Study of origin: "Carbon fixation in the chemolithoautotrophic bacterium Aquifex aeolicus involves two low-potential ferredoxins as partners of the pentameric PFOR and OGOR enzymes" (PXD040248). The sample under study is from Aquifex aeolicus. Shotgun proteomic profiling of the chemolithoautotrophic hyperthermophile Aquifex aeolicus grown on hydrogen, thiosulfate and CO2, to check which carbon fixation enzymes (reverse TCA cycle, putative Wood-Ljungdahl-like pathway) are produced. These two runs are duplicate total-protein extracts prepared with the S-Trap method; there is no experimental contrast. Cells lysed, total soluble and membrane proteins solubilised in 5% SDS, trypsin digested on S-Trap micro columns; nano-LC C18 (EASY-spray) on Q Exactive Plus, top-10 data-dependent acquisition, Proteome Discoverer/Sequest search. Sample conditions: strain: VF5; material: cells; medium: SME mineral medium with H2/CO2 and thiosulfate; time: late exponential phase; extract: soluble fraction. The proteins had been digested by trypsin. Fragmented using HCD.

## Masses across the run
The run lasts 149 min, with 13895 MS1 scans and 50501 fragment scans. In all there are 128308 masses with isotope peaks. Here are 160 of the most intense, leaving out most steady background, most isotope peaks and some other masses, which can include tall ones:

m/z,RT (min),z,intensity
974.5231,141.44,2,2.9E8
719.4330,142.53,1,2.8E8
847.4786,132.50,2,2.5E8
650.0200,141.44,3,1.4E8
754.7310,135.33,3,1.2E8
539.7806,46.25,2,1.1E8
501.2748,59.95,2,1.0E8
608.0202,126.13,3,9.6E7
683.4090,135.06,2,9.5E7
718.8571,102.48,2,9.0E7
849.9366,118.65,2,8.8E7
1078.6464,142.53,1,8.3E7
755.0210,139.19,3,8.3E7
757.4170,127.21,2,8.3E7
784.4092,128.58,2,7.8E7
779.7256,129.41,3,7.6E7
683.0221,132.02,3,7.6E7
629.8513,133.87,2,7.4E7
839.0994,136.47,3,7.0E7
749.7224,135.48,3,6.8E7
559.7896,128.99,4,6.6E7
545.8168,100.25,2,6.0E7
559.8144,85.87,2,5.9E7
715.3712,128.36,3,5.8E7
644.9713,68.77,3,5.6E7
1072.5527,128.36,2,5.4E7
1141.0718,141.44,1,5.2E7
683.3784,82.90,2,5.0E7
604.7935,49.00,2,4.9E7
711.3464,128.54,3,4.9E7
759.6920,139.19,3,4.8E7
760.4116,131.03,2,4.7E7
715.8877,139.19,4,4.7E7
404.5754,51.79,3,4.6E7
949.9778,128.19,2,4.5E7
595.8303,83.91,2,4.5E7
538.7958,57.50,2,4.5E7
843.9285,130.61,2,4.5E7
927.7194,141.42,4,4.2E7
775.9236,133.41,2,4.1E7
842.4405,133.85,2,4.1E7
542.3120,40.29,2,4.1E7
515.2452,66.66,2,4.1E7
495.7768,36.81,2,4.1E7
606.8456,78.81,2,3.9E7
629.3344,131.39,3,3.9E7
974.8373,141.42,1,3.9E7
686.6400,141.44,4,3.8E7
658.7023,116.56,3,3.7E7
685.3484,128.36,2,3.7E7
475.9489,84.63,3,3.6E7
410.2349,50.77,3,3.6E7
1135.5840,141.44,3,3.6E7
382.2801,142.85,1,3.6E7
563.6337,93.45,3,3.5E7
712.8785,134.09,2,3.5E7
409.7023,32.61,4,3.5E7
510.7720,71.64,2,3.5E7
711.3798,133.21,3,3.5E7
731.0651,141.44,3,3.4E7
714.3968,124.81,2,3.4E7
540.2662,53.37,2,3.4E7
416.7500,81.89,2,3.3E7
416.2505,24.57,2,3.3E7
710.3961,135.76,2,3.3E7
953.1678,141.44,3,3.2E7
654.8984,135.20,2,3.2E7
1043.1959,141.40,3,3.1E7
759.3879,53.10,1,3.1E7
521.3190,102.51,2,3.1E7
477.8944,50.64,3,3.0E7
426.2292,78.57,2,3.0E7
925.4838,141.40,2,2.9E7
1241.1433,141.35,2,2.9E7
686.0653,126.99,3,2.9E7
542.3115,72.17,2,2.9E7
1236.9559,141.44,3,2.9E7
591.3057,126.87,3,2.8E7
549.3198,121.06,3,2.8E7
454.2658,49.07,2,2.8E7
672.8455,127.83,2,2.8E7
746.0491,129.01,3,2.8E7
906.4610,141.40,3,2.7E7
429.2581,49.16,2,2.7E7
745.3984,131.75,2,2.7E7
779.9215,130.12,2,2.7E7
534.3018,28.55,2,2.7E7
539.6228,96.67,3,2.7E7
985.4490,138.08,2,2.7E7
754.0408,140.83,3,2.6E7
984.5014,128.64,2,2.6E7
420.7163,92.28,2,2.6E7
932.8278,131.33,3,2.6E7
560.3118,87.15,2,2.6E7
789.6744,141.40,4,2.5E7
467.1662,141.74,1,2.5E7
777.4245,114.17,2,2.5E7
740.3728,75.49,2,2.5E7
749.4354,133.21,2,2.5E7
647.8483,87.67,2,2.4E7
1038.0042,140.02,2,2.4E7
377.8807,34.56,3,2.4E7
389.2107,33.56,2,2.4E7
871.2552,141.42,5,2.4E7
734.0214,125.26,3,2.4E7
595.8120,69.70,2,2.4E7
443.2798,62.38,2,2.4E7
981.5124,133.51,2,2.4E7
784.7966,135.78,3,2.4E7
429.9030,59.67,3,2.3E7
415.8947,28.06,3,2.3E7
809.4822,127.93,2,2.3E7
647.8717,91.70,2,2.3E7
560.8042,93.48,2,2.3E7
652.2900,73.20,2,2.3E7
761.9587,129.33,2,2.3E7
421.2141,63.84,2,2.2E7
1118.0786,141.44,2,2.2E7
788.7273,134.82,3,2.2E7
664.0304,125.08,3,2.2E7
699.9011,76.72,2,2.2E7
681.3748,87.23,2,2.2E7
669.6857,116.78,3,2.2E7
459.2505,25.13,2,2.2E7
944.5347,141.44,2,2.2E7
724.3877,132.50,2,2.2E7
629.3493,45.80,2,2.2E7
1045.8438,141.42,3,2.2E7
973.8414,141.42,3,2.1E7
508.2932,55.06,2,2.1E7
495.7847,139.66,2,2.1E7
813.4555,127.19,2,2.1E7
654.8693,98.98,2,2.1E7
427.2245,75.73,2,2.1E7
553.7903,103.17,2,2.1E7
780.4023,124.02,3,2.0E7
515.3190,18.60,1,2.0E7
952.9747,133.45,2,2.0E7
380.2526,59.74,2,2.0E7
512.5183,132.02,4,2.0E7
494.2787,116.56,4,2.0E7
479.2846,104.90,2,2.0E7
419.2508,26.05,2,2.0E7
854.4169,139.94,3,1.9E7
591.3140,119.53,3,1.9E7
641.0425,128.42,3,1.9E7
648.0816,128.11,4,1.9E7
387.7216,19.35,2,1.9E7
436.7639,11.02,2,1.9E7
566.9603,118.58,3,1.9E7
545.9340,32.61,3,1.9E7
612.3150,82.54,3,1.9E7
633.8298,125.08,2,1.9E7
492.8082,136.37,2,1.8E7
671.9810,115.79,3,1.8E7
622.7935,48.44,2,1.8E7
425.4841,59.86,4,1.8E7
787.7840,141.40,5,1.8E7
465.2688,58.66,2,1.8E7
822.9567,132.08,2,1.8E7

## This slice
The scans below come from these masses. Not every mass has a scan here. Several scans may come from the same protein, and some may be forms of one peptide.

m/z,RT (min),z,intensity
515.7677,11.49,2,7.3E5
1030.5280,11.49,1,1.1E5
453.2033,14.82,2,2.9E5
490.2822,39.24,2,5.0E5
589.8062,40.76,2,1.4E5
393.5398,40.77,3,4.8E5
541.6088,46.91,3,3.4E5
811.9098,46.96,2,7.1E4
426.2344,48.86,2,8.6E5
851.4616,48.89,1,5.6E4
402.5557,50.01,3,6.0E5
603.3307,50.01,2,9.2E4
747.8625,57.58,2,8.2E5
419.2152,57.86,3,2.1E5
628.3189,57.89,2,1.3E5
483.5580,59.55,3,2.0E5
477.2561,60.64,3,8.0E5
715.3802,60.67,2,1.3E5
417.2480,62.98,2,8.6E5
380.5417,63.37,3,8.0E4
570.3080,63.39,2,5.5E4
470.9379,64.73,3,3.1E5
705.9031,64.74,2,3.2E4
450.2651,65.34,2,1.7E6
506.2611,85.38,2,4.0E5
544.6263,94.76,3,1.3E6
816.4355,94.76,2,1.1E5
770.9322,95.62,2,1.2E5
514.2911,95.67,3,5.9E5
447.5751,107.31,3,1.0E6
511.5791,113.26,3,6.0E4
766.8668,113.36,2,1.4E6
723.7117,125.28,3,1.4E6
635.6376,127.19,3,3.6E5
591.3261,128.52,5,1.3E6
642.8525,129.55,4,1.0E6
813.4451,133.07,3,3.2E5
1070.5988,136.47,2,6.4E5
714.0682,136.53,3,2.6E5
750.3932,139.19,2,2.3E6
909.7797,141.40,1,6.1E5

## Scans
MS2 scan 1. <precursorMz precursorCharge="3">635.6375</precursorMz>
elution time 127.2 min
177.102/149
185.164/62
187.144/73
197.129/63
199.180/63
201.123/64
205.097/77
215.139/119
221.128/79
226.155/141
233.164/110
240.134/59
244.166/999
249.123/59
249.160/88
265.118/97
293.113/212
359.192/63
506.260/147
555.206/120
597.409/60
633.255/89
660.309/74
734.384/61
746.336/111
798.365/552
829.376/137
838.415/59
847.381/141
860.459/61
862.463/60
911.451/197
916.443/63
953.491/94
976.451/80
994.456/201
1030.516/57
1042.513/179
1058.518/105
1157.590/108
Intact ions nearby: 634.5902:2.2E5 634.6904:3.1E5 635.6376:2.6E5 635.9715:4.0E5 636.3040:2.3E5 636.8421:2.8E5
Best candidate: MEKEDITFIYEFDPK
Certainty: 99%
Assigned peaks:
| m/z | ion |
|---|---|
| 244.166 | y2 |
| 359.192 | y3 |
| 506.260 | y4 |
| 798.365 | y6 |
| 911.451 | y7 |
| 1058.518 | y8 |
| 633.255 | b5 |
| 746.336 | b6 |
| 847.381 | b7 |
| 994.456 | b8 |
| 226.155 | y2-H2O |
| 829.376 | b7-H2O |
| 976.451 | b8-H2O |
| 187.144 | internal IT-CO |
| 197.129 | internal IT-H2O |
| 215.139 | internal IT |
| 221.128 | internal TF-CO |
| 249.123 | internal TF |
| 265.118 | internal YE-CO |
| 293.113 | internal YE |
| 555.206 | internal YEFD |

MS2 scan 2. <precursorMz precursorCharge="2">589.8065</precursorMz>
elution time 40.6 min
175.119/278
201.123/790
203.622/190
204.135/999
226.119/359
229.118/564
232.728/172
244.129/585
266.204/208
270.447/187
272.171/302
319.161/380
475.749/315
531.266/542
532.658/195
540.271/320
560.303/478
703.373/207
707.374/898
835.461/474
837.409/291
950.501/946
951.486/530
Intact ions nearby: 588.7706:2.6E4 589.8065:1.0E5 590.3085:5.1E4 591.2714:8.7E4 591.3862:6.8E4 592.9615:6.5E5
Best candidate: VEDKFLQDGK
Certainty: 99%
Assigned peaks:
| m/z | ion |
|---|---|
| 204.135 | y2 |
| 319.161 | y3 |
| 560.303 | y5 |
| 707.374 | y6 |
| 835.461 | y7 |
| 950.501 | y8 |
| 475.749 | y8^2 |
| 540.271 | y9^2 |
| 229.118 | b2 |
| 531.266 | y9-H2O^2 |
| 201.123 | a2 |
| 244.129 | internal DK |

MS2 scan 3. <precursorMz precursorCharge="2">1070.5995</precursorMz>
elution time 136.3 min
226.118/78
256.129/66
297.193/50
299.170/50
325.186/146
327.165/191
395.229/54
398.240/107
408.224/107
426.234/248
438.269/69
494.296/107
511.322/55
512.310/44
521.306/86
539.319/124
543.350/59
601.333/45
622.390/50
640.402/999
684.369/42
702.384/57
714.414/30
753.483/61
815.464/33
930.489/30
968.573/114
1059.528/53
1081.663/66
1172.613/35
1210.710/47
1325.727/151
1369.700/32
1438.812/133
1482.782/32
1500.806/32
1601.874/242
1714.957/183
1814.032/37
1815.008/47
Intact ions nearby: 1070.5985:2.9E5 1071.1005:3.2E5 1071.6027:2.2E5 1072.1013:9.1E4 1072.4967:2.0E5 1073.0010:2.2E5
Best candidate: TPGAVIYLDEINTLPPSLVK
Certainty: 99%
Assigned peaks:
| m/z | ion |
|---|---|
| 543.350 | y5 |
| 640.402 | y6 |
| 753.483 | y7 |
| 968.573 | y9 |
| 1081.663 | y10 |
| 1210.710 | y11 |
| 1325.727 | y12 |
| 1438.812 | y13 |
| 1601.874 | y14 |
| 1714.957 | y15 |
| 1814.032 | y16 |
| 256.129 | b3 |
| 327.165 | b4 |
| 426.234 | b5 |
| 539.319 | b6 |
| 702.384 | b7 |
| 815.464 | b8 |
| 930.489 | b9 |
| 1059.528 | b10 |
| 1172.613 | b11 |
| 1500.806 | b14 |
| 622.390 | y6-H2O |
| 408.224 | b5-H2O |
| 521.306 | b6-H2O |
| 684.369 | b7-H2O |
| 1369.700 | b13-H2O |
| 1482.782 | b14-H2O |
| 299.170 | a4 |
| 398.240 | a5 |
| 511.322 | a6 |
| 226.118 | internal PGA |
| 325.186 | internal PGAV |
| 395.229 | internal LPPS |
| 438.269 | internal PGAVI |
| 494.296 | internal PPSLV |
| 601.333 | internal PGAVIY |

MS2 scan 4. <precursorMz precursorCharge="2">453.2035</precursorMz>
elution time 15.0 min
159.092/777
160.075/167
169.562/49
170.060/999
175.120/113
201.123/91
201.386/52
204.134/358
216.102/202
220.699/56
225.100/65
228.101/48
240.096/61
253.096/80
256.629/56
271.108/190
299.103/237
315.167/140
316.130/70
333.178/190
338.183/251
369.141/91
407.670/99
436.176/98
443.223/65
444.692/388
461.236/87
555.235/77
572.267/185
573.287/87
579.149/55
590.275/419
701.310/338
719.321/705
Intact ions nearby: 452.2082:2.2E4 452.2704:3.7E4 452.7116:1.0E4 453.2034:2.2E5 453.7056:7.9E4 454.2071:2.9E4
Best candidate: WEEQEGK
Certainty: 99%
Assigned peaks:
| m/z | ion |
|---|---|
| 204.134 | y2 |
| 333.178 | y3 |
| 461.236 | y4 |
| 590.275 | y5 |
| 719.321 | y6 |
| 316.130 | b2 |
| 315.167 | y3-H2O |
| 443.223 | y4-H2O |
| 572.267 | y5-H2O |
| 701.310 | y6-H2O |
| 444.692 | prec-NH3^2 |
| 159.092 | immonium W |

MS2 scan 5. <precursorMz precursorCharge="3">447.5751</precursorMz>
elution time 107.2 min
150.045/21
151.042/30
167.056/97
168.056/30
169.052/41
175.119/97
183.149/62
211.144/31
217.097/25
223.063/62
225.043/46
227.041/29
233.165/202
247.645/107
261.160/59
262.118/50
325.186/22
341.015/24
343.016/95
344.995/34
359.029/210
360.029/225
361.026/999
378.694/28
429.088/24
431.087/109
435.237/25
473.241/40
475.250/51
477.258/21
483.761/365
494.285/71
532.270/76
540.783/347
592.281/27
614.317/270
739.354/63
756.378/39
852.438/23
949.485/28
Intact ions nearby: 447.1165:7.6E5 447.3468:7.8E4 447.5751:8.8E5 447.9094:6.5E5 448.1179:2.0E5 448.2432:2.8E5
Best candidate: IFNPLFDYRR
Certainty: 99%
Assigned peaks:
| m/z | ion |
|---|---|
| 175.119 | y1 |
| 494.285 | y3 |
| 247.645 | y3^2 |
| 756.378 | y5 |
| 378.694 | y5^2 |
| 435.237 | y6^2 |
| 483.761 | y7^2 |
| 540.783 | y8^2 |
| 614.317 | y9^2 |
| 261.160 | b2 |
| 477.258 | y3-NH3 |
| 592.281 | y4-NH3 |
| 739.354 | y5-NH3 |
| 852.438 | y6-NH3 |
| 949.485 | y7-NH3 |
| 475.250 | y7-NH3^2 |
| 532.270 | y8-NH3^2 |
| 233.165 | a2 |
| 183.149 | internal PL-CO |
| 211.144 | internal PL |
| 262.118 | internal FN |
| 325.186 | internal NPL |
| 473.241 | internal PLFD |

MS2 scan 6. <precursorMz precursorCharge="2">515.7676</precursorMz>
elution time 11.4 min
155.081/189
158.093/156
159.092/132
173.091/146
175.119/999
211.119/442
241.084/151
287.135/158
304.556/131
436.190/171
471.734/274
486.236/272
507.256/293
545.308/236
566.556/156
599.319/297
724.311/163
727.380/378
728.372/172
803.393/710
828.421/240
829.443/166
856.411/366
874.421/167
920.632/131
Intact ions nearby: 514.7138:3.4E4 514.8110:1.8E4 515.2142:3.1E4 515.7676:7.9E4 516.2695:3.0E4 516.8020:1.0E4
Best candidate: AREELQER
Certainty: 99%
Assigned peaks:
| m/z | ion |
|---|---|
| 175.119 | y1 |
| 545.308 | y4 |
| 803.393 | y6 |
| 486.236 | b4 |
| 599.319 | b5 |
| 727.380 | b6 |
| 856.411 | b7 |
| 158.093 | y1-NH3 |
| 287.135 | y2-NH3 |
| 471.734 | y7-NH3^2 |
| 211.119 | b2-NH3 |
| 828.421 | a7 |
| 507.256 | prec-NH3^2 |

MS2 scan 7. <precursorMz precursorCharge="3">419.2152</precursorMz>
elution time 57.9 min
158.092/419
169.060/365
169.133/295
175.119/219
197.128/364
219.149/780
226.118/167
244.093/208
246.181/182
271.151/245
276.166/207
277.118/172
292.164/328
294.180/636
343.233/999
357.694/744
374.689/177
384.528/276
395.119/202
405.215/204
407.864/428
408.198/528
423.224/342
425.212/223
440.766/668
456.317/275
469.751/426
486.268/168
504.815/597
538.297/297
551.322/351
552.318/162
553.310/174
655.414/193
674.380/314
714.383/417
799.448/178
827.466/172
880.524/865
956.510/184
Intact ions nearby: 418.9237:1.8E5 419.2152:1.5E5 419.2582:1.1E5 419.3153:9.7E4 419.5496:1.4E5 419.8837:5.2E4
Best candidate: NANEIYKEFK
Certainty: 99%
Assigned peaks:
| m/z | ion |
|---|---|
| 294.180 | y2 |
| 423.224 | y3 |
| 551.322 | y4 |
| 276.166 | y4^2 |
| 714.383 | y5 |
| 357.694 | y5^2 |
| 827.466 | y6 |
| 956.510 | y7 |
| 405.215 | y3-H2O |
| 469.751 | y7-H2O^2 |
| 169.060 | b2-NH3 |
| 158.092 | a2 |
Apparently also in the isolation window: FVKPQAQIPVK (3+), giving y2 246.181, y3 343.233, y4 456.317, y6 655.414, b7 799.448, y8 880.524

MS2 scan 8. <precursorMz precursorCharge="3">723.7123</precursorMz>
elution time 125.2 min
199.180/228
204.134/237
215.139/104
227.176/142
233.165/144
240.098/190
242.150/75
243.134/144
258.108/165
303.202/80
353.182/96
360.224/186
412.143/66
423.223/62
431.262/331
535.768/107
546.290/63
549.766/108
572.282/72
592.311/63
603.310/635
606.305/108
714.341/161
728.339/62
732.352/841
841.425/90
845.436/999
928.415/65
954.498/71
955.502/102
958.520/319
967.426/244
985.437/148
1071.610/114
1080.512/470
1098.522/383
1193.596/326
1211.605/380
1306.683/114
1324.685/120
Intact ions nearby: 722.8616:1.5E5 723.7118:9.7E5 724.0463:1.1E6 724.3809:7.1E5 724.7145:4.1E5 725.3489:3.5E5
Best candidate: EQLQYHEGILILEGDAGVGK
Certainty: 99%
Assigned peaks:
| m/z | ion |
|---|---|
| 204.134 | y2 |
| 303.202 | y3 |
| 360.224 | y4 |
| 431.262 | y5 |
| 546.290 | y6 |
| 603.310 | y7 |
| 732.352 | y8 |
| 845.436 | y9 |
| 423.223 | y9^2 |
| 958.520 | y10 |
| 1071.610 | y11 |
| 258.108 | b2 |
| 928.415 | b7 |
| 985.437 | b8 |
| 1098.522 | b9 |
| 549.766 | b9^2 |
| 1211.605 | b10 |
| 606.305 | b10^2 |
| 1324.685 | b11 |
| 714.341 | y8-H2O |
| 240.098 | b2-H2O |
| 353.182 | b3-H2O |
| 967.426 | b8-H2O |
| 1080.512 | b9-H2O |
| 1193.596 | b10-H2O |
| 1306.683 | b11-H2O |
| 199.180 | internal IL-CO |
| 215.139 | internal LE-CO |
| 227.176 | internal IL |
| 242.150 | internal QL |
| 243.134 | internal LE |

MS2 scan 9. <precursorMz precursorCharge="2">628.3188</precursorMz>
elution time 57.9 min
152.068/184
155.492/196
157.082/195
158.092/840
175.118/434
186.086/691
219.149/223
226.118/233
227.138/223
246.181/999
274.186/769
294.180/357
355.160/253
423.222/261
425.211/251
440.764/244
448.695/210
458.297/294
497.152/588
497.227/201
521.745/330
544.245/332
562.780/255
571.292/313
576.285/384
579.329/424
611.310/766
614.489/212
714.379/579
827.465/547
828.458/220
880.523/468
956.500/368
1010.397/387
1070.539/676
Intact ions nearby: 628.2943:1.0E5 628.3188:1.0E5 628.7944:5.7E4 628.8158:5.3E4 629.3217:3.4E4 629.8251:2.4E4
The same neutral mass as scan 7, in a different charge state and at about the same time. Shared peaks include that scan's y2, y3, y5, y6 and y7.
Best candidate: NANEIYKEFK
Certainty: 99%
Assigned peaks:
| m/z | ion |
|---|---|
| 294.180 | y2 |
| 423.222 | y3 |
| 714.379 | y5 |
| 827.465 | y6 |
| 956.500 | y7 |
| 1070.539 | y8 |
| 571.292 | y9^2 |
| 186.086 | b2 |
| 562.780 | y9-NH3^2 |
| 158.092 | a2 |

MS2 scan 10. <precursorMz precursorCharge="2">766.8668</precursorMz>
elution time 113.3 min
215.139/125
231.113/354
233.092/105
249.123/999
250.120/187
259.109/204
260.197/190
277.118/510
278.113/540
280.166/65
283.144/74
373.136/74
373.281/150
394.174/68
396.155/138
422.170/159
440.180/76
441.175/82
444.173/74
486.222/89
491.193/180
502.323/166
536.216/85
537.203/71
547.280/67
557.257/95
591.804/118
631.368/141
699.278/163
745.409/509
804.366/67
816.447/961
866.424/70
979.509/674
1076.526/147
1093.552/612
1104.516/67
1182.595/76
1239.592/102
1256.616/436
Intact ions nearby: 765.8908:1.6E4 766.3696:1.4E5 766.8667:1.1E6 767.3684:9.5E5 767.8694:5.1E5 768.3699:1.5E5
Best candidate: EFYNYANEELLK
Certainty: 99%
Assigned peaks:
| m/z | ion |
|---|---|
| 260.197 | y2 |
| 373.281 | y3 |
| 502.323 | y4 |
| 631.368 | y5 |
| 745.409 | y6 |
| 816.447 | y7 |
| 979.509 | y8 |
| 1093.552 | y9 |
| 547.280 | y9^2 |
| 1256.616 | y10 |
| 277.118 | b2 |
| 440.180 | b3 |
| 1076.526 | y9-NH3 |
| 1239.592 | y10-NH3 |
| 259.109 | b2-H2O |
| 422.170 | b3-H2O |
| 536.216 | b4-H2O |
| 537.203 | b4-NH3 |
| 699.278 | b5-H2O |
| 249.123 | a2 |
| 250.120 | internal YN-CO |
| 278.113 | internal YN |
| 373.136 | internal NEE |
| 441.175 | internal YNY |
| 444.173 | internal ANEE |
| 486.222 | internal NEEL |

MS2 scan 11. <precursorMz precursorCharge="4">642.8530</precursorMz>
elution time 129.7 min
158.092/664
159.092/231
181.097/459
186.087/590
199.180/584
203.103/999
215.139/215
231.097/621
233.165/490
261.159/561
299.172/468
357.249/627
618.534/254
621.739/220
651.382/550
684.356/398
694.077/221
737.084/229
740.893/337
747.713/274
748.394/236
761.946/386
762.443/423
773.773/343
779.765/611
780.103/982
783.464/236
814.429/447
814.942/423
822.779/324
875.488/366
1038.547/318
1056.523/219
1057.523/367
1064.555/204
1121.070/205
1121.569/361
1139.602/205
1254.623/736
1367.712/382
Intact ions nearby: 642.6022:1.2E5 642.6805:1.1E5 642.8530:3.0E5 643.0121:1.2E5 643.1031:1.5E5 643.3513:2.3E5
Best candidate: TEEELESVKPLRELEEISVPLK picked at isotope +1
Certainty: 55%
Assigned peaks:
| m/z | ion |
|---|---|
| 357.249 | y3 |
| 761.946 | y13^2 |
| 779.765 | y20^3 |
| 822.779 | y21^3 |
| 231.097 | b2 |
| 203.103 | a2 |
| 762.443 | y13^2 iso1 |
| 780.103 | y20^3 iso1 |

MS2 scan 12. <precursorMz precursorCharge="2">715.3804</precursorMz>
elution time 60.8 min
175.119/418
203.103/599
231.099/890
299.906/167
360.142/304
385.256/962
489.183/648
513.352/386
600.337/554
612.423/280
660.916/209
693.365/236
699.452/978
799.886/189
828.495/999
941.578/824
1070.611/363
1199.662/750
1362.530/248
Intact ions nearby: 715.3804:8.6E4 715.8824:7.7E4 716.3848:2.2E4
Best candidate: TEEELESVKPLR
Certainty: 99%
Assigned peaks:
| m/z | ion |
|---|---|
| 175.119 | y1 |
| 385.256 | y3 |
| 513.352 | y4 |
| 612.423 | y5 |
| 699.452 | y6 |
| 828.495 | y7 |
| 941.578 | y8 |
| 1070.611 | y9 |
| 1199.662 | y10 |
| 600.337 | y10^2 |
| 231.099 | b2 |
| 360.142 | b3 |
| 489.183 | b4 |
| 203.103 | a2 |

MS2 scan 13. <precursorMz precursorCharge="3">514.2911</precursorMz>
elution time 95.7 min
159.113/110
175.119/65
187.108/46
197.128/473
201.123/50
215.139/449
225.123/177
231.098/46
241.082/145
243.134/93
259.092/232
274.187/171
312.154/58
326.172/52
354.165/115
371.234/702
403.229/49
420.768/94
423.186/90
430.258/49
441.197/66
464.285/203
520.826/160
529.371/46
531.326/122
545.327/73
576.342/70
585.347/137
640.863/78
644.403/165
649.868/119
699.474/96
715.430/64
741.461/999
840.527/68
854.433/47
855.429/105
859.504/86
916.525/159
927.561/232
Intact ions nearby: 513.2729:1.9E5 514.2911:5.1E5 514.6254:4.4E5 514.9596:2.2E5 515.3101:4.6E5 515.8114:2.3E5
Best candidate: ELEEISVPLKEVR
Certainty: 99%
Assigned peaks:
| m/z | ion |
|---|---|
| 175.119 | y1 |
| 274.187 | y2 |
| 403.229 | y3 |
| 531.326 | y4 |
| 644.403 | y5 |
| 741.461 | y6 |
| 371.234 | y6^2 |
| 840.527 | y7 |
| 420.768 | y7^2 |
| 927.561 | y8 |
| 464.285 | y8^2 |
| 520.826 | y9^2 |
| 585.347 | y10^2 |
| 649.868 | y11^2 |
| 243.134 | b2 |
| 576.342 | y10-H2O^2 |
| 640.863 | y11-H2O^2 |
| 225.123 | b2-H2O |
| 354.165 | b3-H2O |
| 215.139 | a2 |
| 159.113 | internal SV-CO |
| 187.108 | internal SV |
| 197.128 | internal VP |
| 201.123 | internal IS |
| 231.098 | internal EE-CO |
| 241.082 | internal EE-H2O |
| 259.092 | internal EE |

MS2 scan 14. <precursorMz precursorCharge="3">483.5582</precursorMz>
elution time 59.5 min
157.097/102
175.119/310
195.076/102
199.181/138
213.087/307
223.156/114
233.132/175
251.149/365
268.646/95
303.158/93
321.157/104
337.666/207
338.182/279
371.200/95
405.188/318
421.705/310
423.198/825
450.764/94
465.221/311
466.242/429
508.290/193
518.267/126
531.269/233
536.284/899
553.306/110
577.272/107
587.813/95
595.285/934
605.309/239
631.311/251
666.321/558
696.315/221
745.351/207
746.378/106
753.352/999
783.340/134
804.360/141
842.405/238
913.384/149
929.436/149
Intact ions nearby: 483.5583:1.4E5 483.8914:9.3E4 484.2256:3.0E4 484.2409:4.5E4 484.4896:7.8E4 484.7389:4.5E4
Best candidate: HLN[Deamidated]GLC[Carbamidomethyl]SAEQYR
Certainty: 95%
Assigned peaks:
| m/z | ion |
|---|---|
| 175.119 | y1 |
| 338.182 | y2 |
| 466.242 | y3 |
| 595.285 | y4 |
| 666.321 | y5 |
| 753.352 | y6 |
| 913.384 | y7 |
| 251.149 | b2 |
| 423.198 | b4 |
| 536.284 | b5 |
| 268.646 | b5^2 |
| 696.315 | b6 |
| 783.340 | b7 |
| 321.157 | y2-NH3 |
| 577.272 | y4-H2O |
| 405.188 | b4-H2O |
| 518.267 | b5-H2O |
| 223.156 | a2 |
| 508.290 | a5 |

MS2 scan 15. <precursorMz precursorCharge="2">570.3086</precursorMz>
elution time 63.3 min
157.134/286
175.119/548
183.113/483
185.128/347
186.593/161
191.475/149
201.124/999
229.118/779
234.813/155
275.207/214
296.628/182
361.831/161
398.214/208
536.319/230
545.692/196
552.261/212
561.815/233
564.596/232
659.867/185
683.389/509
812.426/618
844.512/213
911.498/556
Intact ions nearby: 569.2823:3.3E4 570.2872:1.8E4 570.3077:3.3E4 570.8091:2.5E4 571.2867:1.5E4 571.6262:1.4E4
Best candidate: EVVEFFNKK
Certainty: 99%
Assigned peaks:
| m/z | ion |
|---|---|
| 275.207 | y2 |
| 536.319 | y4 |
| 683.389 | y5 |
| 812.426 | y6 |
| 911.498 | y7 |
| 229.118 | b2 |
| 201.124 | a2 |

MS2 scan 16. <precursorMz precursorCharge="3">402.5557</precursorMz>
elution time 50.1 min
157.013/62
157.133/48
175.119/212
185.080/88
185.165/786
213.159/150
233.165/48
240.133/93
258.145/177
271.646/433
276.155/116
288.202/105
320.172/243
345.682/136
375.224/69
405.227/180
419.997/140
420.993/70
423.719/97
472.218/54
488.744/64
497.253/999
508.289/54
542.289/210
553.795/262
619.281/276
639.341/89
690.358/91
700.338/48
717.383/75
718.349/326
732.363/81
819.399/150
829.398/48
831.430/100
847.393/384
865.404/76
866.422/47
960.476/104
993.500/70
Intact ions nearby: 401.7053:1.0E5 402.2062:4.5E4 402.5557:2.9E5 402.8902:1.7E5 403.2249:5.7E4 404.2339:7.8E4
Best candidate: VIFGREEVEK
Certainty: 99%
Assigned peaks:
| m/z | ion |
|---|---|
| 276.155 | y2 |
| 375.224 | y3 |
| 423.719 | y7^2 |
| 993.500 | y8 |
| 497.253 | y8^2 |
| 553.795 | y9^2 |
| 213.159 | b2 |
| 831.430 | b7 |
| 258.145 | y2-H2O |
| 829.398 | y7-NH3 |
| 488.744 | y8-NH3^2 |
| 185.165 | a2 |
| 472.218 | internal GREE |

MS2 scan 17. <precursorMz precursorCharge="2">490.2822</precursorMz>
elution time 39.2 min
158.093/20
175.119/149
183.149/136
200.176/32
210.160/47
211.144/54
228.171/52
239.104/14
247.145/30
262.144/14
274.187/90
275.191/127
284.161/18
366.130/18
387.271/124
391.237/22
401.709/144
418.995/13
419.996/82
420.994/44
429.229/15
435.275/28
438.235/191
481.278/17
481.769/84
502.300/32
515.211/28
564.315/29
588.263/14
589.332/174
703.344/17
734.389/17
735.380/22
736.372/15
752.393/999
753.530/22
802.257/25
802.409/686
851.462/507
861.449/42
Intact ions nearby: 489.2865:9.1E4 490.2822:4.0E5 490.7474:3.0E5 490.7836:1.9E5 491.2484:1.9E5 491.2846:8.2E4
Best candidate: KVYSDLVR
Certainty: 99%
Assigned peaks:
| m/z | ion |
|---|---|
| 175.119 | y1 |
| 274.187 | y2 |
| 387.271 | y3 |
| 502.300 | y4 |
| 589.332 | y5 |
| 752.393 | y6 |
| 851.462 | y7 |
| 228.171 | b2 |
| 391.237 | b3 |
| 158.093 | y1-NH3 |
| 734.389 | y6-H2O |
| 210.160 | b2-H2O |
| 211.144 | b2-NH3 |
| 200.176 | a2 |
| 481.278 | prec-H2O^2 |
| 481.769 | prec-NH3^2 |
| 366.130 | internal YSD |

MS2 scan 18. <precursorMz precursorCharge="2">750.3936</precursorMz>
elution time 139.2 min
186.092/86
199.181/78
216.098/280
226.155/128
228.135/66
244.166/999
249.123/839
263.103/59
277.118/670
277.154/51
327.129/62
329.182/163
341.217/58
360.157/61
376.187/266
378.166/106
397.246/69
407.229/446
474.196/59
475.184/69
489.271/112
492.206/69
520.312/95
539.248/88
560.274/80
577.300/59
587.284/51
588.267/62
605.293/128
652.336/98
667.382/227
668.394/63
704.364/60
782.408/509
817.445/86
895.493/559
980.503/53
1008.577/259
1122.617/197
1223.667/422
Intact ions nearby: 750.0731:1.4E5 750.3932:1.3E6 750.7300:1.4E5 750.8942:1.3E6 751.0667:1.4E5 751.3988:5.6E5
Best candidate: FETNLIDFLYPK
Certainty: 99%
Assigned peaks:
| m/z | ion |
|---|---|
| 244.166 | y2 |
| 407.229 | y3 |
| 520.312 | y4 |
| 667.382 | y5 |
| 782.408 | y6 |
| 895.493 | y7 |
| 1008.577 | y8 |
| 1122.617 | y9 |
| 1223.667 | y10 |
| 277.118 | b2 |
| 378.166 | b3 |
| 492.206 | b4 |
| 605.293 | b5 |
| 226.155 | y2-H2O |
| 360.157 | b3-H2O |
| 474.196 | b4-H2O |
| 475.184 | b4-NH3 |
| 587.284 | b5-H2O |
| 588.267 | b5-NH3 |
| 249.123 | a2 |
| 577.300 | a5 |
| 216.098 | internal TN |
| 228.135 | internal NL |
| 263.103 | internal DF |
| 277.154 | internal LY |
| 329.182 | internal TNL |
| 341.217 | internal NLI |
| 376.187 | internal IDF |
| 489.271 | internal LIDF |
| 539.248 | internal DFLY |

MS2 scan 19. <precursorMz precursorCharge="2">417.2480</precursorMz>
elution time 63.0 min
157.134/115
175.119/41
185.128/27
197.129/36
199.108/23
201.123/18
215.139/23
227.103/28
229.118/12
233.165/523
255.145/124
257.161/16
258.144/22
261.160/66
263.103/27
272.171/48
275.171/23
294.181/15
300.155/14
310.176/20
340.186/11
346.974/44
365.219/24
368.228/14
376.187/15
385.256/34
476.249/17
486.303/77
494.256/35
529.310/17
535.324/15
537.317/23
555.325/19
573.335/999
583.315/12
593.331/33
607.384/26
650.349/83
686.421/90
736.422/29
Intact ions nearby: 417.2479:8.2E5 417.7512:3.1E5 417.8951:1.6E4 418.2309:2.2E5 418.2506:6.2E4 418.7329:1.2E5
Best candidate: FISTLPR
Certainty: 99%
Assigned peaks:
| m/z | ion |
|---|---|
| 175.119 | y1 |
| 272.171 | y2 |
| 385.256 | y3 |
| 486.303 | y4 |
| 573.335 | y5 |
| 686.421 | y6 |
| 261.160 | b2 |
| 255.145 | y2-NH3 |
| 368.228 | y3-NH3 |
| 555.325 | y5-H2O |
| 233.165 | a2 |
| 197.129 | internal TL-H2O |
| 201.123 | internal IS |
| 215.139 | internal TL |

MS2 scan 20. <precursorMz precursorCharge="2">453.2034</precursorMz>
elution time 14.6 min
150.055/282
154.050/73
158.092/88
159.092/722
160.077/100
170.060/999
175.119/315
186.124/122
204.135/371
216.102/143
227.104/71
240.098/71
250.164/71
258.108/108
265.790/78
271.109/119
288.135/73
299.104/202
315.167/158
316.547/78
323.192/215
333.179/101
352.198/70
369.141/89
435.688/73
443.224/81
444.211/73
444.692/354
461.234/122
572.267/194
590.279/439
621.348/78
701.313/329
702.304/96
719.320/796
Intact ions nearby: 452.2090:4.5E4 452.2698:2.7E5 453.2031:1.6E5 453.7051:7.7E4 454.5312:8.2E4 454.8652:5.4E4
Same precursor as scan 4 and at about the same time. The peaks in common include scan 4's y2, y3, y4, y5 and y6.
Best candidate: WEEQEGK
Certainty: 99%
Assigned peaks:
| m/z | ion |
|---|---|
| 204.135 | y2 |
| 333.179 | y3 |
| 461.234 | y4 |
| 590.279 | y5 |
| 719.320 | y6 |
| 186.124 | y2-H2O |
| 315.167 | y3-H2O |
| 443.224 | y4-H2O |
| 444.211 | y4-NH3 |
| 572.267 | y5-H2O |
| 701.313 | y6-H2O |
| 702.304 | y6-NH3 |
| 288.135 | a2 |
| 444.692 | prec-NH3^2 |
| 240.098 | internal EQ-H2O |
| 258.108 | internal EQ |
| 159.092 | immonium W |

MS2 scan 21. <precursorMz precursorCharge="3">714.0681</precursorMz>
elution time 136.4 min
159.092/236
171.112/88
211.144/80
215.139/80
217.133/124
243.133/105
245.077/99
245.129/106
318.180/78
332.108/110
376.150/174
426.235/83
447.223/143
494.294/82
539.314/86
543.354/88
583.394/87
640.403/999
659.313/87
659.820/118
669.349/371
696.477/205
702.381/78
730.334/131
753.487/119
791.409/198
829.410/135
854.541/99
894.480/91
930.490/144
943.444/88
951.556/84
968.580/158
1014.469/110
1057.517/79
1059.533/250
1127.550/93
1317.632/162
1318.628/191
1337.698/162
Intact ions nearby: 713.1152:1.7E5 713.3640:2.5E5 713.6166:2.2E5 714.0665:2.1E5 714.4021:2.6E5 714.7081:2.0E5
Same neutral mass as scan 3, at another charge and at about the same time. Recurring here: scan 3's b6, b7, b9, b10, y5, y6, y7 and y9.
Best candidate: TPGAVIYLDEINTLPPSLVK
Certainty: 99%
Assigned peaks:
| m/z | ion |
|---|---|
| 543.354 | y5 |
| 640.403 | y6 |
| 753.487 | y7 |
| 854.541 | y8 |
| 968.580 | y9 |
| 426.235 | b5 |
| 539.314 | b6 |
| 702.381 | b7 |
| 930.490 | b9 |
| 1059.533 | b10 |
| 215.139 | y4-NH3^2 |
| 951.556 | y9-NH3 |
| 171.112 | a2 |
| 494.294 | internal PPSLV |
Apparently also in the isolation window: FGIEIPFPIIADHNMEVAK (3+), giving b3 318.180, b4 447.223, y9 1014.469, y10 1127.550

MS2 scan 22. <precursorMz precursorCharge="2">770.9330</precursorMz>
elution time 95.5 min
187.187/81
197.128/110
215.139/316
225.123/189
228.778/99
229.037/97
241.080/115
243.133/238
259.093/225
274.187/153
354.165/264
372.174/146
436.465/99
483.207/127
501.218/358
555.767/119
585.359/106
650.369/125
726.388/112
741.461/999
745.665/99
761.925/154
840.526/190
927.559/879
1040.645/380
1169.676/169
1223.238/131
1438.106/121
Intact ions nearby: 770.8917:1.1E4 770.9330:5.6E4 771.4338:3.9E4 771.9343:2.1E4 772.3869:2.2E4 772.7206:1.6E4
Same neutral mass as scan 13, in a different charge state and at about the same time. Recurring here: scan 13's b2, y2, y6, y7 and y8.
Best candidate: ELEEISVPLKEVR
Certainty: 99%
Assigned peaks:
| m/z | ion |
|---|---|
| 274.187 | y2 |
| 741.461 | y6 |
| 840.526 | y7 |
| 927.559 | y8 |
| 1040.645 | y9 |
| 1169.676 | y10 |
| 243.133 | b2 |
| 372.174 | b3 |
| 501.218 | b4 |
| 225.123 | b2-H2O |
| 354.165 | b3-H2O |
| 483.207 | b4-H2O |
| 215.139 | a2 |
| 761.925 | prec-H2O^2 |
| 197.128 | internal VP |
| 241.080 | internal EE-H2O |
| 259.093 | internal EE |

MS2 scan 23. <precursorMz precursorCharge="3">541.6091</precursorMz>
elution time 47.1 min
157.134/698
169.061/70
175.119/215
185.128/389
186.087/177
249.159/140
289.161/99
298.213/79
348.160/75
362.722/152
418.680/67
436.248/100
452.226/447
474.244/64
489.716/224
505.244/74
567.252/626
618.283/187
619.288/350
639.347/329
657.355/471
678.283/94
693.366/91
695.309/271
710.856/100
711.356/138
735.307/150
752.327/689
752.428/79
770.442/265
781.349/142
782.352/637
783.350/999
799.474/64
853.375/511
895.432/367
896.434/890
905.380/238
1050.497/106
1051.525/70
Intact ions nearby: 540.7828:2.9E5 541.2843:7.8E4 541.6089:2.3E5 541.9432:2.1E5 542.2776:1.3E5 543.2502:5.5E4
Best candidate: KLQEGTITGQDYNR
Certainty: 99%
Assigned peaks:
| m/z | ion |
|---|---|
| 175.119 | y1 |
| 289.161 | y2 |
| 452.226 | y3 |
| 567.252 | y4 |
| 695.309 | y5 |
| 348.160 | y5^2 |
| 752.327 | y6 |
| 853.375 | y7 |
| 657.355 | b6 |
| 770.442 | b7 |
| 436.248 | b8^2 |
| 678.283 | y5-NH3 |
| 735.307 | y6-NH3 |
| 418.680 | y7-NH3^2 |
| 618.283 | y11-H2O^2 |
| 639.347 | b6-H2O |
| 752.428 | b7-H2O |
| 186.087 | internal GQ |

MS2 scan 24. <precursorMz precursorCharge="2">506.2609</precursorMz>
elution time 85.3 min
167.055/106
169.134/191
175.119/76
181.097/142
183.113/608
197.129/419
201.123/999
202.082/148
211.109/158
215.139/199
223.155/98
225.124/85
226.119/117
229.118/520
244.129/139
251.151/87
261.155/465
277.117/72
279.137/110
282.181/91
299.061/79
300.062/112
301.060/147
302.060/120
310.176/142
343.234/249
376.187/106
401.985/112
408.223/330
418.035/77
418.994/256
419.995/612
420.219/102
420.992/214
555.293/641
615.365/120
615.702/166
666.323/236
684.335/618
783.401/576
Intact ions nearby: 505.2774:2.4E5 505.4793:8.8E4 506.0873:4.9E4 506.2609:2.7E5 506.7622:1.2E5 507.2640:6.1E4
Compared with scan 15, the neutral mass is about 128.10 Da lighter. Shared peaks include scan 15's b2. Shifted by that mass: scan 15's y4 to 408.223 (y3 here), y5 to 555.293 (y4 here), y6 to 684.335 (y5 here), y7 to 783.401 (y6 here).
Best candidate: EVVEFFNK
Certainty: 99%
Assigned peaks:
| m/z | ion |
|---|---|
| 261.155 | y2 |
| 408.223 | y3 |
| 555.293 | y4 |
| 684.335 | y5 |
| 783.401 | y6 |
| 229.118 | b2 |
| 244.129 | y2-NH3 |
| 666.323 | y5-H2O |
| 211.109 | b2-H2O |
| 310.176 | b3-H2O |
| 201.123 | a2 |
| 277.117 | internal EF |
| 376.187 | internal VEF |

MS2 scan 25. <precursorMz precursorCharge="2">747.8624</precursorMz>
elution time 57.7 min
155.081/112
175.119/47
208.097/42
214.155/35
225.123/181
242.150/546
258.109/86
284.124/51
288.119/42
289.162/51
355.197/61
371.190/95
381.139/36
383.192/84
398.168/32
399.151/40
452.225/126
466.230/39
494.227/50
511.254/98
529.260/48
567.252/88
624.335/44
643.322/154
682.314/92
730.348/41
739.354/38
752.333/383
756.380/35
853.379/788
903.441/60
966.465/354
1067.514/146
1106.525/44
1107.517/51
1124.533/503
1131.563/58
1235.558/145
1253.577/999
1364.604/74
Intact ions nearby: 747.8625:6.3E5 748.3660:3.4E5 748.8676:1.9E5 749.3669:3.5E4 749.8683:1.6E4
Against scan 23, this peptide measures about 128.10 Da lighter. Recurring here: that scan's y1, y2, y3, y4, y6 and y7. Moved by the same mass: scan 23's b6 to 529.260 (b5 here).
Best candidate: LQEGTITGQDYNR
Certainty: 99%
Assigned peaks:
| m/z | ion |
|---|---|
| 175.119 | y1 |
| 289.162 | y2 |
| 452.225 | y3 |
| 567.252 | y4 |
| 752.333 | y6 |
| 853.379 | y7 |
| 966.465 | y8 |
| 1067.514 | y9 |
| 1124.533 | y10 |
| 1253.577 | y11 |
| 242.150 | b2 |
| 371.190 | b3 |
| 529.260 | b5 |
| 1106.525 | y10-H2O |
| 1235.558 | y11-H2O |
| 1364.604 | y12-NH3 |
| 682.314 | y12-H2O^2 |
| 225.123 | b2-NH3 |
| 511.254 | b5-H2O |
| 624.335 | b6-H2O |
| 214.155 | a2 |
| 739.354 | prec-NH3^2 |
| 258.109 | internal QE |
| 288.119 | internal EGT |

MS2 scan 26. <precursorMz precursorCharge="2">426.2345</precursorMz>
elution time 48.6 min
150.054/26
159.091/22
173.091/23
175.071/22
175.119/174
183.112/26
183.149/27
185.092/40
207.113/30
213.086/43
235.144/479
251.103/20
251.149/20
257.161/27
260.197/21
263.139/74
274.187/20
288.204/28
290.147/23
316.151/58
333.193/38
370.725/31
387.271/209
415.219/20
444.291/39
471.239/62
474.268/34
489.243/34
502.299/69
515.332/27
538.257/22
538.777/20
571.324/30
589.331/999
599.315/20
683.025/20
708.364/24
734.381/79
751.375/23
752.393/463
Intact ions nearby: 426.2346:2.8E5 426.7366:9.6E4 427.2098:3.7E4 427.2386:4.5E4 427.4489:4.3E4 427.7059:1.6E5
Relative to scan 17, the neutral mass is about 128.10 Da lighter. Shared peaks include scan 17's y1, y2, y3, y4, y5 and y6. Moved by the same mass: scan 17's b3 to 263.139 (b2 here).
Best candidate: VYSDLVR
Certainty: 99%
Assigned peaks:
| m/z | ion |
|---|---|
| 175.119 | y1 |
| 274.187 | y2 |
| 387.271 | y3 |
| 502.299 | y4 |
| 589.331 | y5 |
| 752.393 | y6 |
| 263.139 | b2 |
| 257.161 | y2-NH3 |
| 571.324 | y5-H2O |
| 734.381 | y6-H2O |
| 235.144 | a2 |
| 251.103 | internal YS |
| 316.151 | internal SDL |
| 415.219 | internal SDLV |

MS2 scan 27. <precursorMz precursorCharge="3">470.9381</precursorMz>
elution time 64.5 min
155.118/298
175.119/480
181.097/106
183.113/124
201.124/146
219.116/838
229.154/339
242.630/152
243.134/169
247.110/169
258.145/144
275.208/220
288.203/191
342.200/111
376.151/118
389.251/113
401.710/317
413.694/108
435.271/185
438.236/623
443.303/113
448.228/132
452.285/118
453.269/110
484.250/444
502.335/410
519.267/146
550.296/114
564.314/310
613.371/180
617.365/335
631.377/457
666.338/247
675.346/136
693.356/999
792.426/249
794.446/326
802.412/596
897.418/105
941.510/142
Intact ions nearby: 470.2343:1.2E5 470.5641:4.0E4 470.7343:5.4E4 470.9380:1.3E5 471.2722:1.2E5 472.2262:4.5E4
Best candidate: KLEVFYENIKK
Certainty: 99%
Assigned peaks:
| m/z | ion |
|---|---|
| 275.208 | y2 |
| 502.335 | y4 |
| 631.377 | y5 |
| 794.446 | y6 |
| 941.510 | y7 |
| 617.365 | b5 |
| 613.371 | y5-H2O |
| 452.285 | b4-H2O |
| 453.269 | b4-NH3 |

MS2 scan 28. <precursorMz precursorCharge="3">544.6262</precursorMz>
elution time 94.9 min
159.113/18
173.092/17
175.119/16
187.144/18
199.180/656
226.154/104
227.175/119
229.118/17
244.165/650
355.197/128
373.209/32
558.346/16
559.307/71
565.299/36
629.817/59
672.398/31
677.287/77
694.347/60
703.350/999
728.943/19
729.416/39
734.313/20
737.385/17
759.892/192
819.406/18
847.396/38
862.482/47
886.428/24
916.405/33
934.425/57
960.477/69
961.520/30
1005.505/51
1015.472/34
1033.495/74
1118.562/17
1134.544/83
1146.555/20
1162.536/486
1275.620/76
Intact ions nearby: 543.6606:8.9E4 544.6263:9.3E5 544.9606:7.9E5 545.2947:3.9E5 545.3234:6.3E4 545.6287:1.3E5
Best candidate: LIFEREDGLSVEPK
Certainty: 99%
Assigned peaks:
| m/z | ion |
|---|---|
| 244.165 | y2 |
| 373.209 | y3 |
| 559.307 | y5 |
| 672.398 | y6 |
| 729.416 | y7 |
| 565.299 | y10^2 |
| 629.817 | y11^2 |
| 703.350 | y12^2 |
| 759.892 | y13^2 |
| 227.175 | b2 |
| 960.477 | b8 |
| 226.154 | y2-H2O |
| 355.197 | y3-H2O |
| 694.347 | y12-H2O^2 |
| 886.428 | b7-NH3 |
| 199.180 | a2 |
| 229.118 | internal VE |

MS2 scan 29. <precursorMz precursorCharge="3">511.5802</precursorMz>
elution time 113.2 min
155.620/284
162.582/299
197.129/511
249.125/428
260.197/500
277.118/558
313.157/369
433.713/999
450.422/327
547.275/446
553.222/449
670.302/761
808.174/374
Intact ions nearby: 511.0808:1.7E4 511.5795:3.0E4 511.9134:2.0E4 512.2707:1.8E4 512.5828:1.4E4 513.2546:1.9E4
Same neutral mass as scan 10, in a different charge state and at about the same time. The peaks in common include scan 10's b2, y2 and y9^2.
Best candidate: EFYNYANEELLK
Certainty: 90%
Assigned peaks:
| m/z | ion |
|---|---|
| 260.197 | y2 |
| 547.275 | y9^2 |
| 277.118 | b2 |
| 249.125 | a2 |

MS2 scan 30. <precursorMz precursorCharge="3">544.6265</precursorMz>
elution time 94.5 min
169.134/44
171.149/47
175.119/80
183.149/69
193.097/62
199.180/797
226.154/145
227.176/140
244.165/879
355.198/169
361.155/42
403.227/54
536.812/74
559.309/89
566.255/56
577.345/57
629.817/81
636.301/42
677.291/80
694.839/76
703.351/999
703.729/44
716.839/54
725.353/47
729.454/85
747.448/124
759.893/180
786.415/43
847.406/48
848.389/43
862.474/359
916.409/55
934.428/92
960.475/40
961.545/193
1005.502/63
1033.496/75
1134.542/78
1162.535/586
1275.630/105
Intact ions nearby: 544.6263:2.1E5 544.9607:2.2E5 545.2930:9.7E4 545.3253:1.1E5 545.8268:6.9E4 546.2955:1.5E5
The same precursor as scan 28 and at about the same time. Recurring here: scan 28's b2, b8, y2, y5, y11^2, y12^2 and y13^2.
Best candidate: LIFEREDGLSVEPK
Certainty: 90%
Assigned peaks:
| m/z | ion |
|---|---|
| 244.165 | y2 |
| 559.309 | y5 |
| 629.817 | y11^2 |
| 703.351 | y12^2 |
| 759.893 | y13^2 |
| 227.176 | b2 |
| 960.475 | b8 |
| 226.154 | y2-H2O |
| 355.198 | y3-H2O |
| 694.839 | y12-NH3^2 |
| 199.180 | a2 |
Apparently also in the isolation window: KVDGLAAFLR (2+), giving y1 175.119, y5 577.345, y7 747.448, y8 862.474, y9 961.545

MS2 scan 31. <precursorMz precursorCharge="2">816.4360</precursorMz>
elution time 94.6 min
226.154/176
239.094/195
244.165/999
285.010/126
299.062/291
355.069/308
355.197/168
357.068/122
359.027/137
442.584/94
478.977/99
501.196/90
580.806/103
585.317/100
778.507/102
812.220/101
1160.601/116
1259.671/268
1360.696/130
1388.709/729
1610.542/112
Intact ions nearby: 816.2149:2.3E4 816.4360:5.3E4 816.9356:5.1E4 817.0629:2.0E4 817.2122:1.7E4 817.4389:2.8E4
Best candidate: LIFEREDGLSVEPK
Certainty: 60%
Assigned peaks:
| m/z | ion |
|---|---|
| 244.165 | y2 |
| 1160.601 | b10 |
| 580.806 | b10^2 |
| 1259.671 | b11 |
| 1388.709 | b12 |
| 355.197 | y3-H2O |

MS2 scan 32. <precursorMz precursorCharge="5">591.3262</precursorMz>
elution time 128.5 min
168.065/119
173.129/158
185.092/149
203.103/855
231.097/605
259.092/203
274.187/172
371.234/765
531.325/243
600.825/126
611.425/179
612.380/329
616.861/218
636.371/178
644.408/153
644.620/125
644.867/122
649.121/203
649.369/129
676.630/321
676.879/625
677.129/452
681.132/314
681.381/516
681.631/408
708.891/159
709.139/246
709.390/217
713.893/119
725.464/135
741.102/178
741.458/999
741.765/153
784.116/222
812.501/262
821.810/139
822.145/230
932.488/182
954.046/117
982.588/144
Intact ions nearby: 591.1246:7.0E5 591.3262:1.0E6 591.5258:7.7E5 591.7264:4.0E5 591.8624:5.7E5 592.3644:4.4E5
Best candidate: TEEELESVKPLRELEEISVPLKEVR picked at isotope +1
Certainty: 90%
Assigned peaks:
| m/z | ion |
|---|---|
| 274.187 | y2 |
| 531.325 | y4 |
| 644.408 | y5 |
| 741.458 | y6 |
| 371.234 | y6^2 |
| 954.046 | y16^2 |
| 636.371 | y16^3 |
| 741.102 | y19^3 |
| 784.116 | y20^3 |
| 821.810 | y21^3 |
| 231.097 | b2 |
| 203.103 | a2 |
| 259.092 | internal EE |
| 822.145 | y21^3 iso1 |

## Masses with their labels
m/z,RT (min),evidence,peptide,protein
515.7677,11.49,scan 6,AREELQER,ATPase dynein-related AAA domain-containing protein (O67811)
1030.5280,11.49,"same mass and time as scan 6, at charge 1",AREELQER,ATPase dynein-related AAA domain-containing protein (O67811)
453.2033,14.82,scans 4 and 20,WEEQEGK,ATPase dynein-related AAA domain-containing protein (O67811)
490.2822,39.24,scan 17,KVYSDLVR,ATPase dynein-related AAA domain-containing protein (O67811)
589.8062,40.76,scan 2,VEDKFLQDGK,ATPase dynein-related AAA domain-containing protein (O67811)
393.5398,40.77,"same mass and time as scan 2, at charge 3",VEDKFLQDGK,ATPase dynein-related AAA domain-containing protein (O67811)
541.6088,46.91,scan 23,KLQEGTITGQDYNR,ATPase dynein-related AAA domain-containing protein (O67811)
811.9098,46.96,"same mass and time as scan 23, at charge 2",KLQEGTITGQDYNR,ATPase dynein-related AAA domain-containing protein (O67811)
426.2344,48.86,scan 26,VYSDLVR,ATPase dynein-related AAA domain-containing protein (O67811)
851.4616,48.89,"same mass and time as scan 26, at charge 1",VYSDLVR,ATPase dynein-related AAA domain-containing protein (O67811)
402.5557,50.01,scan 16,VIFGREEVEK,ATPase dynein-related AAA domain-containing protein (O67811)
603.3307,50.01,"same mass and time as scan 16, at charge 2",VIFGREEVEK,ATPase dynein-related AAA domain-containing protein (O67811)
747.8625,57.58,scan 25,LQEGTITGQDYNR,ATPase dynein-related AAA domain-containing protein (O67811)
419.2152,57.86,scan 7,NANEIYKEFK,ATPase dynein-related AAA domain-containing protein (O67811)
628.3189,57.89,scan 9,NANEIYKEFK,ATPase dynein-related AAA domain-containing protein (O67811)
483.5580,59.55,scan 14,HLN[Deamidated]GLC[Carbamidomethyl]SAEQYR,ATPase dynein-related AAA domain-containing protein (O67811)
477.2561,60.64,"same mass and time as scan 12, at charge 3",TEEELESVKPLR,ATPase dynein-related AAA domain-containing protein (O67811)
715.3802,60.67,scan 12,TEEELESVKPLR,ATPase dynein-related AAA domain-containing protein (O67811)
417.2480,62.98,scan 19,FISTLPR,ATPase dynein-related AAA domain-containing protein (O67811)
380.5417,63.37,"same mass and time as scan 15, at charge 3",EVVEFFNKK,ATPase dynein-related AAA domain-containing protein (O67811)
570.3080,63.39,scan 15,EVVEFFNKK,ATPase dynein-related AAA domain-containing protein (O67811)
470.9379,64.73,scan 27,KLEVFYENIKK,ATPase dynein-related AAA domain-containing protein (O67811)
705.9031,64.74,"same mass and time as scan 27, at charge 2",KLEVFYENIKK,ATPase dynein-related AAA domain-containing protein (O67811)
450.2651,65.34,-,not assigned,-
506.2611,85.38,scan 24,EVVEFFNK,ATPase dynein-related AAA domain-containing protein (O67811)
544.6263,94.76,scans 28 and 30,LIFEREDGLSVEPK,ATPase dynein-related AAA domain-containing protein (O67811)
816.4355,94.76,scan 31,LIFEREDGLSVEPK (uncertain),"ATPase dynein-related AAA domain-containing protein (O67811), if the peptide is right"
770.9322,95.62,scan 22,ELEEISVPLKEVR,ATPase dynein-related AAA domain-containing protein (O67811)
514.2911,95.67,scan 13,ELEEISVPLKEVR,ATPase dynein-related AAA domain-containing protein (O67811)
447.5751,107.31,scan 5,IFNPLFDYRR,ATPase dynein-related AAA domain-containing protein (O67811)
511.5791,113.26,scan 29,EFYNYANEELLK,ATPase dynein-related AAA domain-containing protein (O67811)
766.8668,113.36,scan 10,EFYNYANEELLK,ATPase dynein-related AAA domain-containing protein (O67811)
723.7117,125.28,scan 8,EQLQYHEGILILEGDAGVGK,ATPase dynein-related AAA domain-containing protein (O67811)
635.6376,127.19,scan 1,MEKEDITFIYEFDPK,ATPase dynein-related AAA domain-containing protein (O67811)
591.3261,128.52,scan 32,TEEELESVKPLRELEEISVPLKEVR picked at isotope +1,ATPase dynein-related AAA domain-containing protein (O67811)
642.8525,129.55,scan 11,TEEELESVKPLRELEEISVPLK picked at isotope +1 (uncertain),"ATPase dynein-related AAA domain-containing protein (O67811), if the peptide is right"
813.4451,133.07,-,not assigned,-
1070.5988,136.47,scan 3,TPGAVIYLDEINTLPPSLVK,ATPase dynein-related AAA domain-containing protein (O67811)
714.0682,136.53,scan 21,TPGAVIYLDEINTLPPSLVK,ATPase dynein-related AAA domain-containing protein (O67811)
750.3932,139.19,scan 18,FETNLIDFLYPK,ATPase dynein-related AAA domain-containing protein (O67811)
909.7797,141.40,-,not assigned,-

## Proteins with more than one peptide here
- Scans 1, 2, 3, 4, 5, 6, 7, 8, 9, 10, 12, 13, 14, 15, 16, 17, 18, 19, 20, 21, 22, 23, 24, 25, 26, 27, 28, 29, 30 and 32: 24 peptides of ATPase dynein-related AAA domain-containing protein (aq_2011, O67811). These scans cover residues 316-322, 330-341, 350-359, 367-391, 397-429, 451-459, 494-512, 535-544, 558-567, 572-585, 609-620, 646-665, 689-703, 708-715 and 719-748 of its 938 residues. Scans 11 and 31 may belong here too.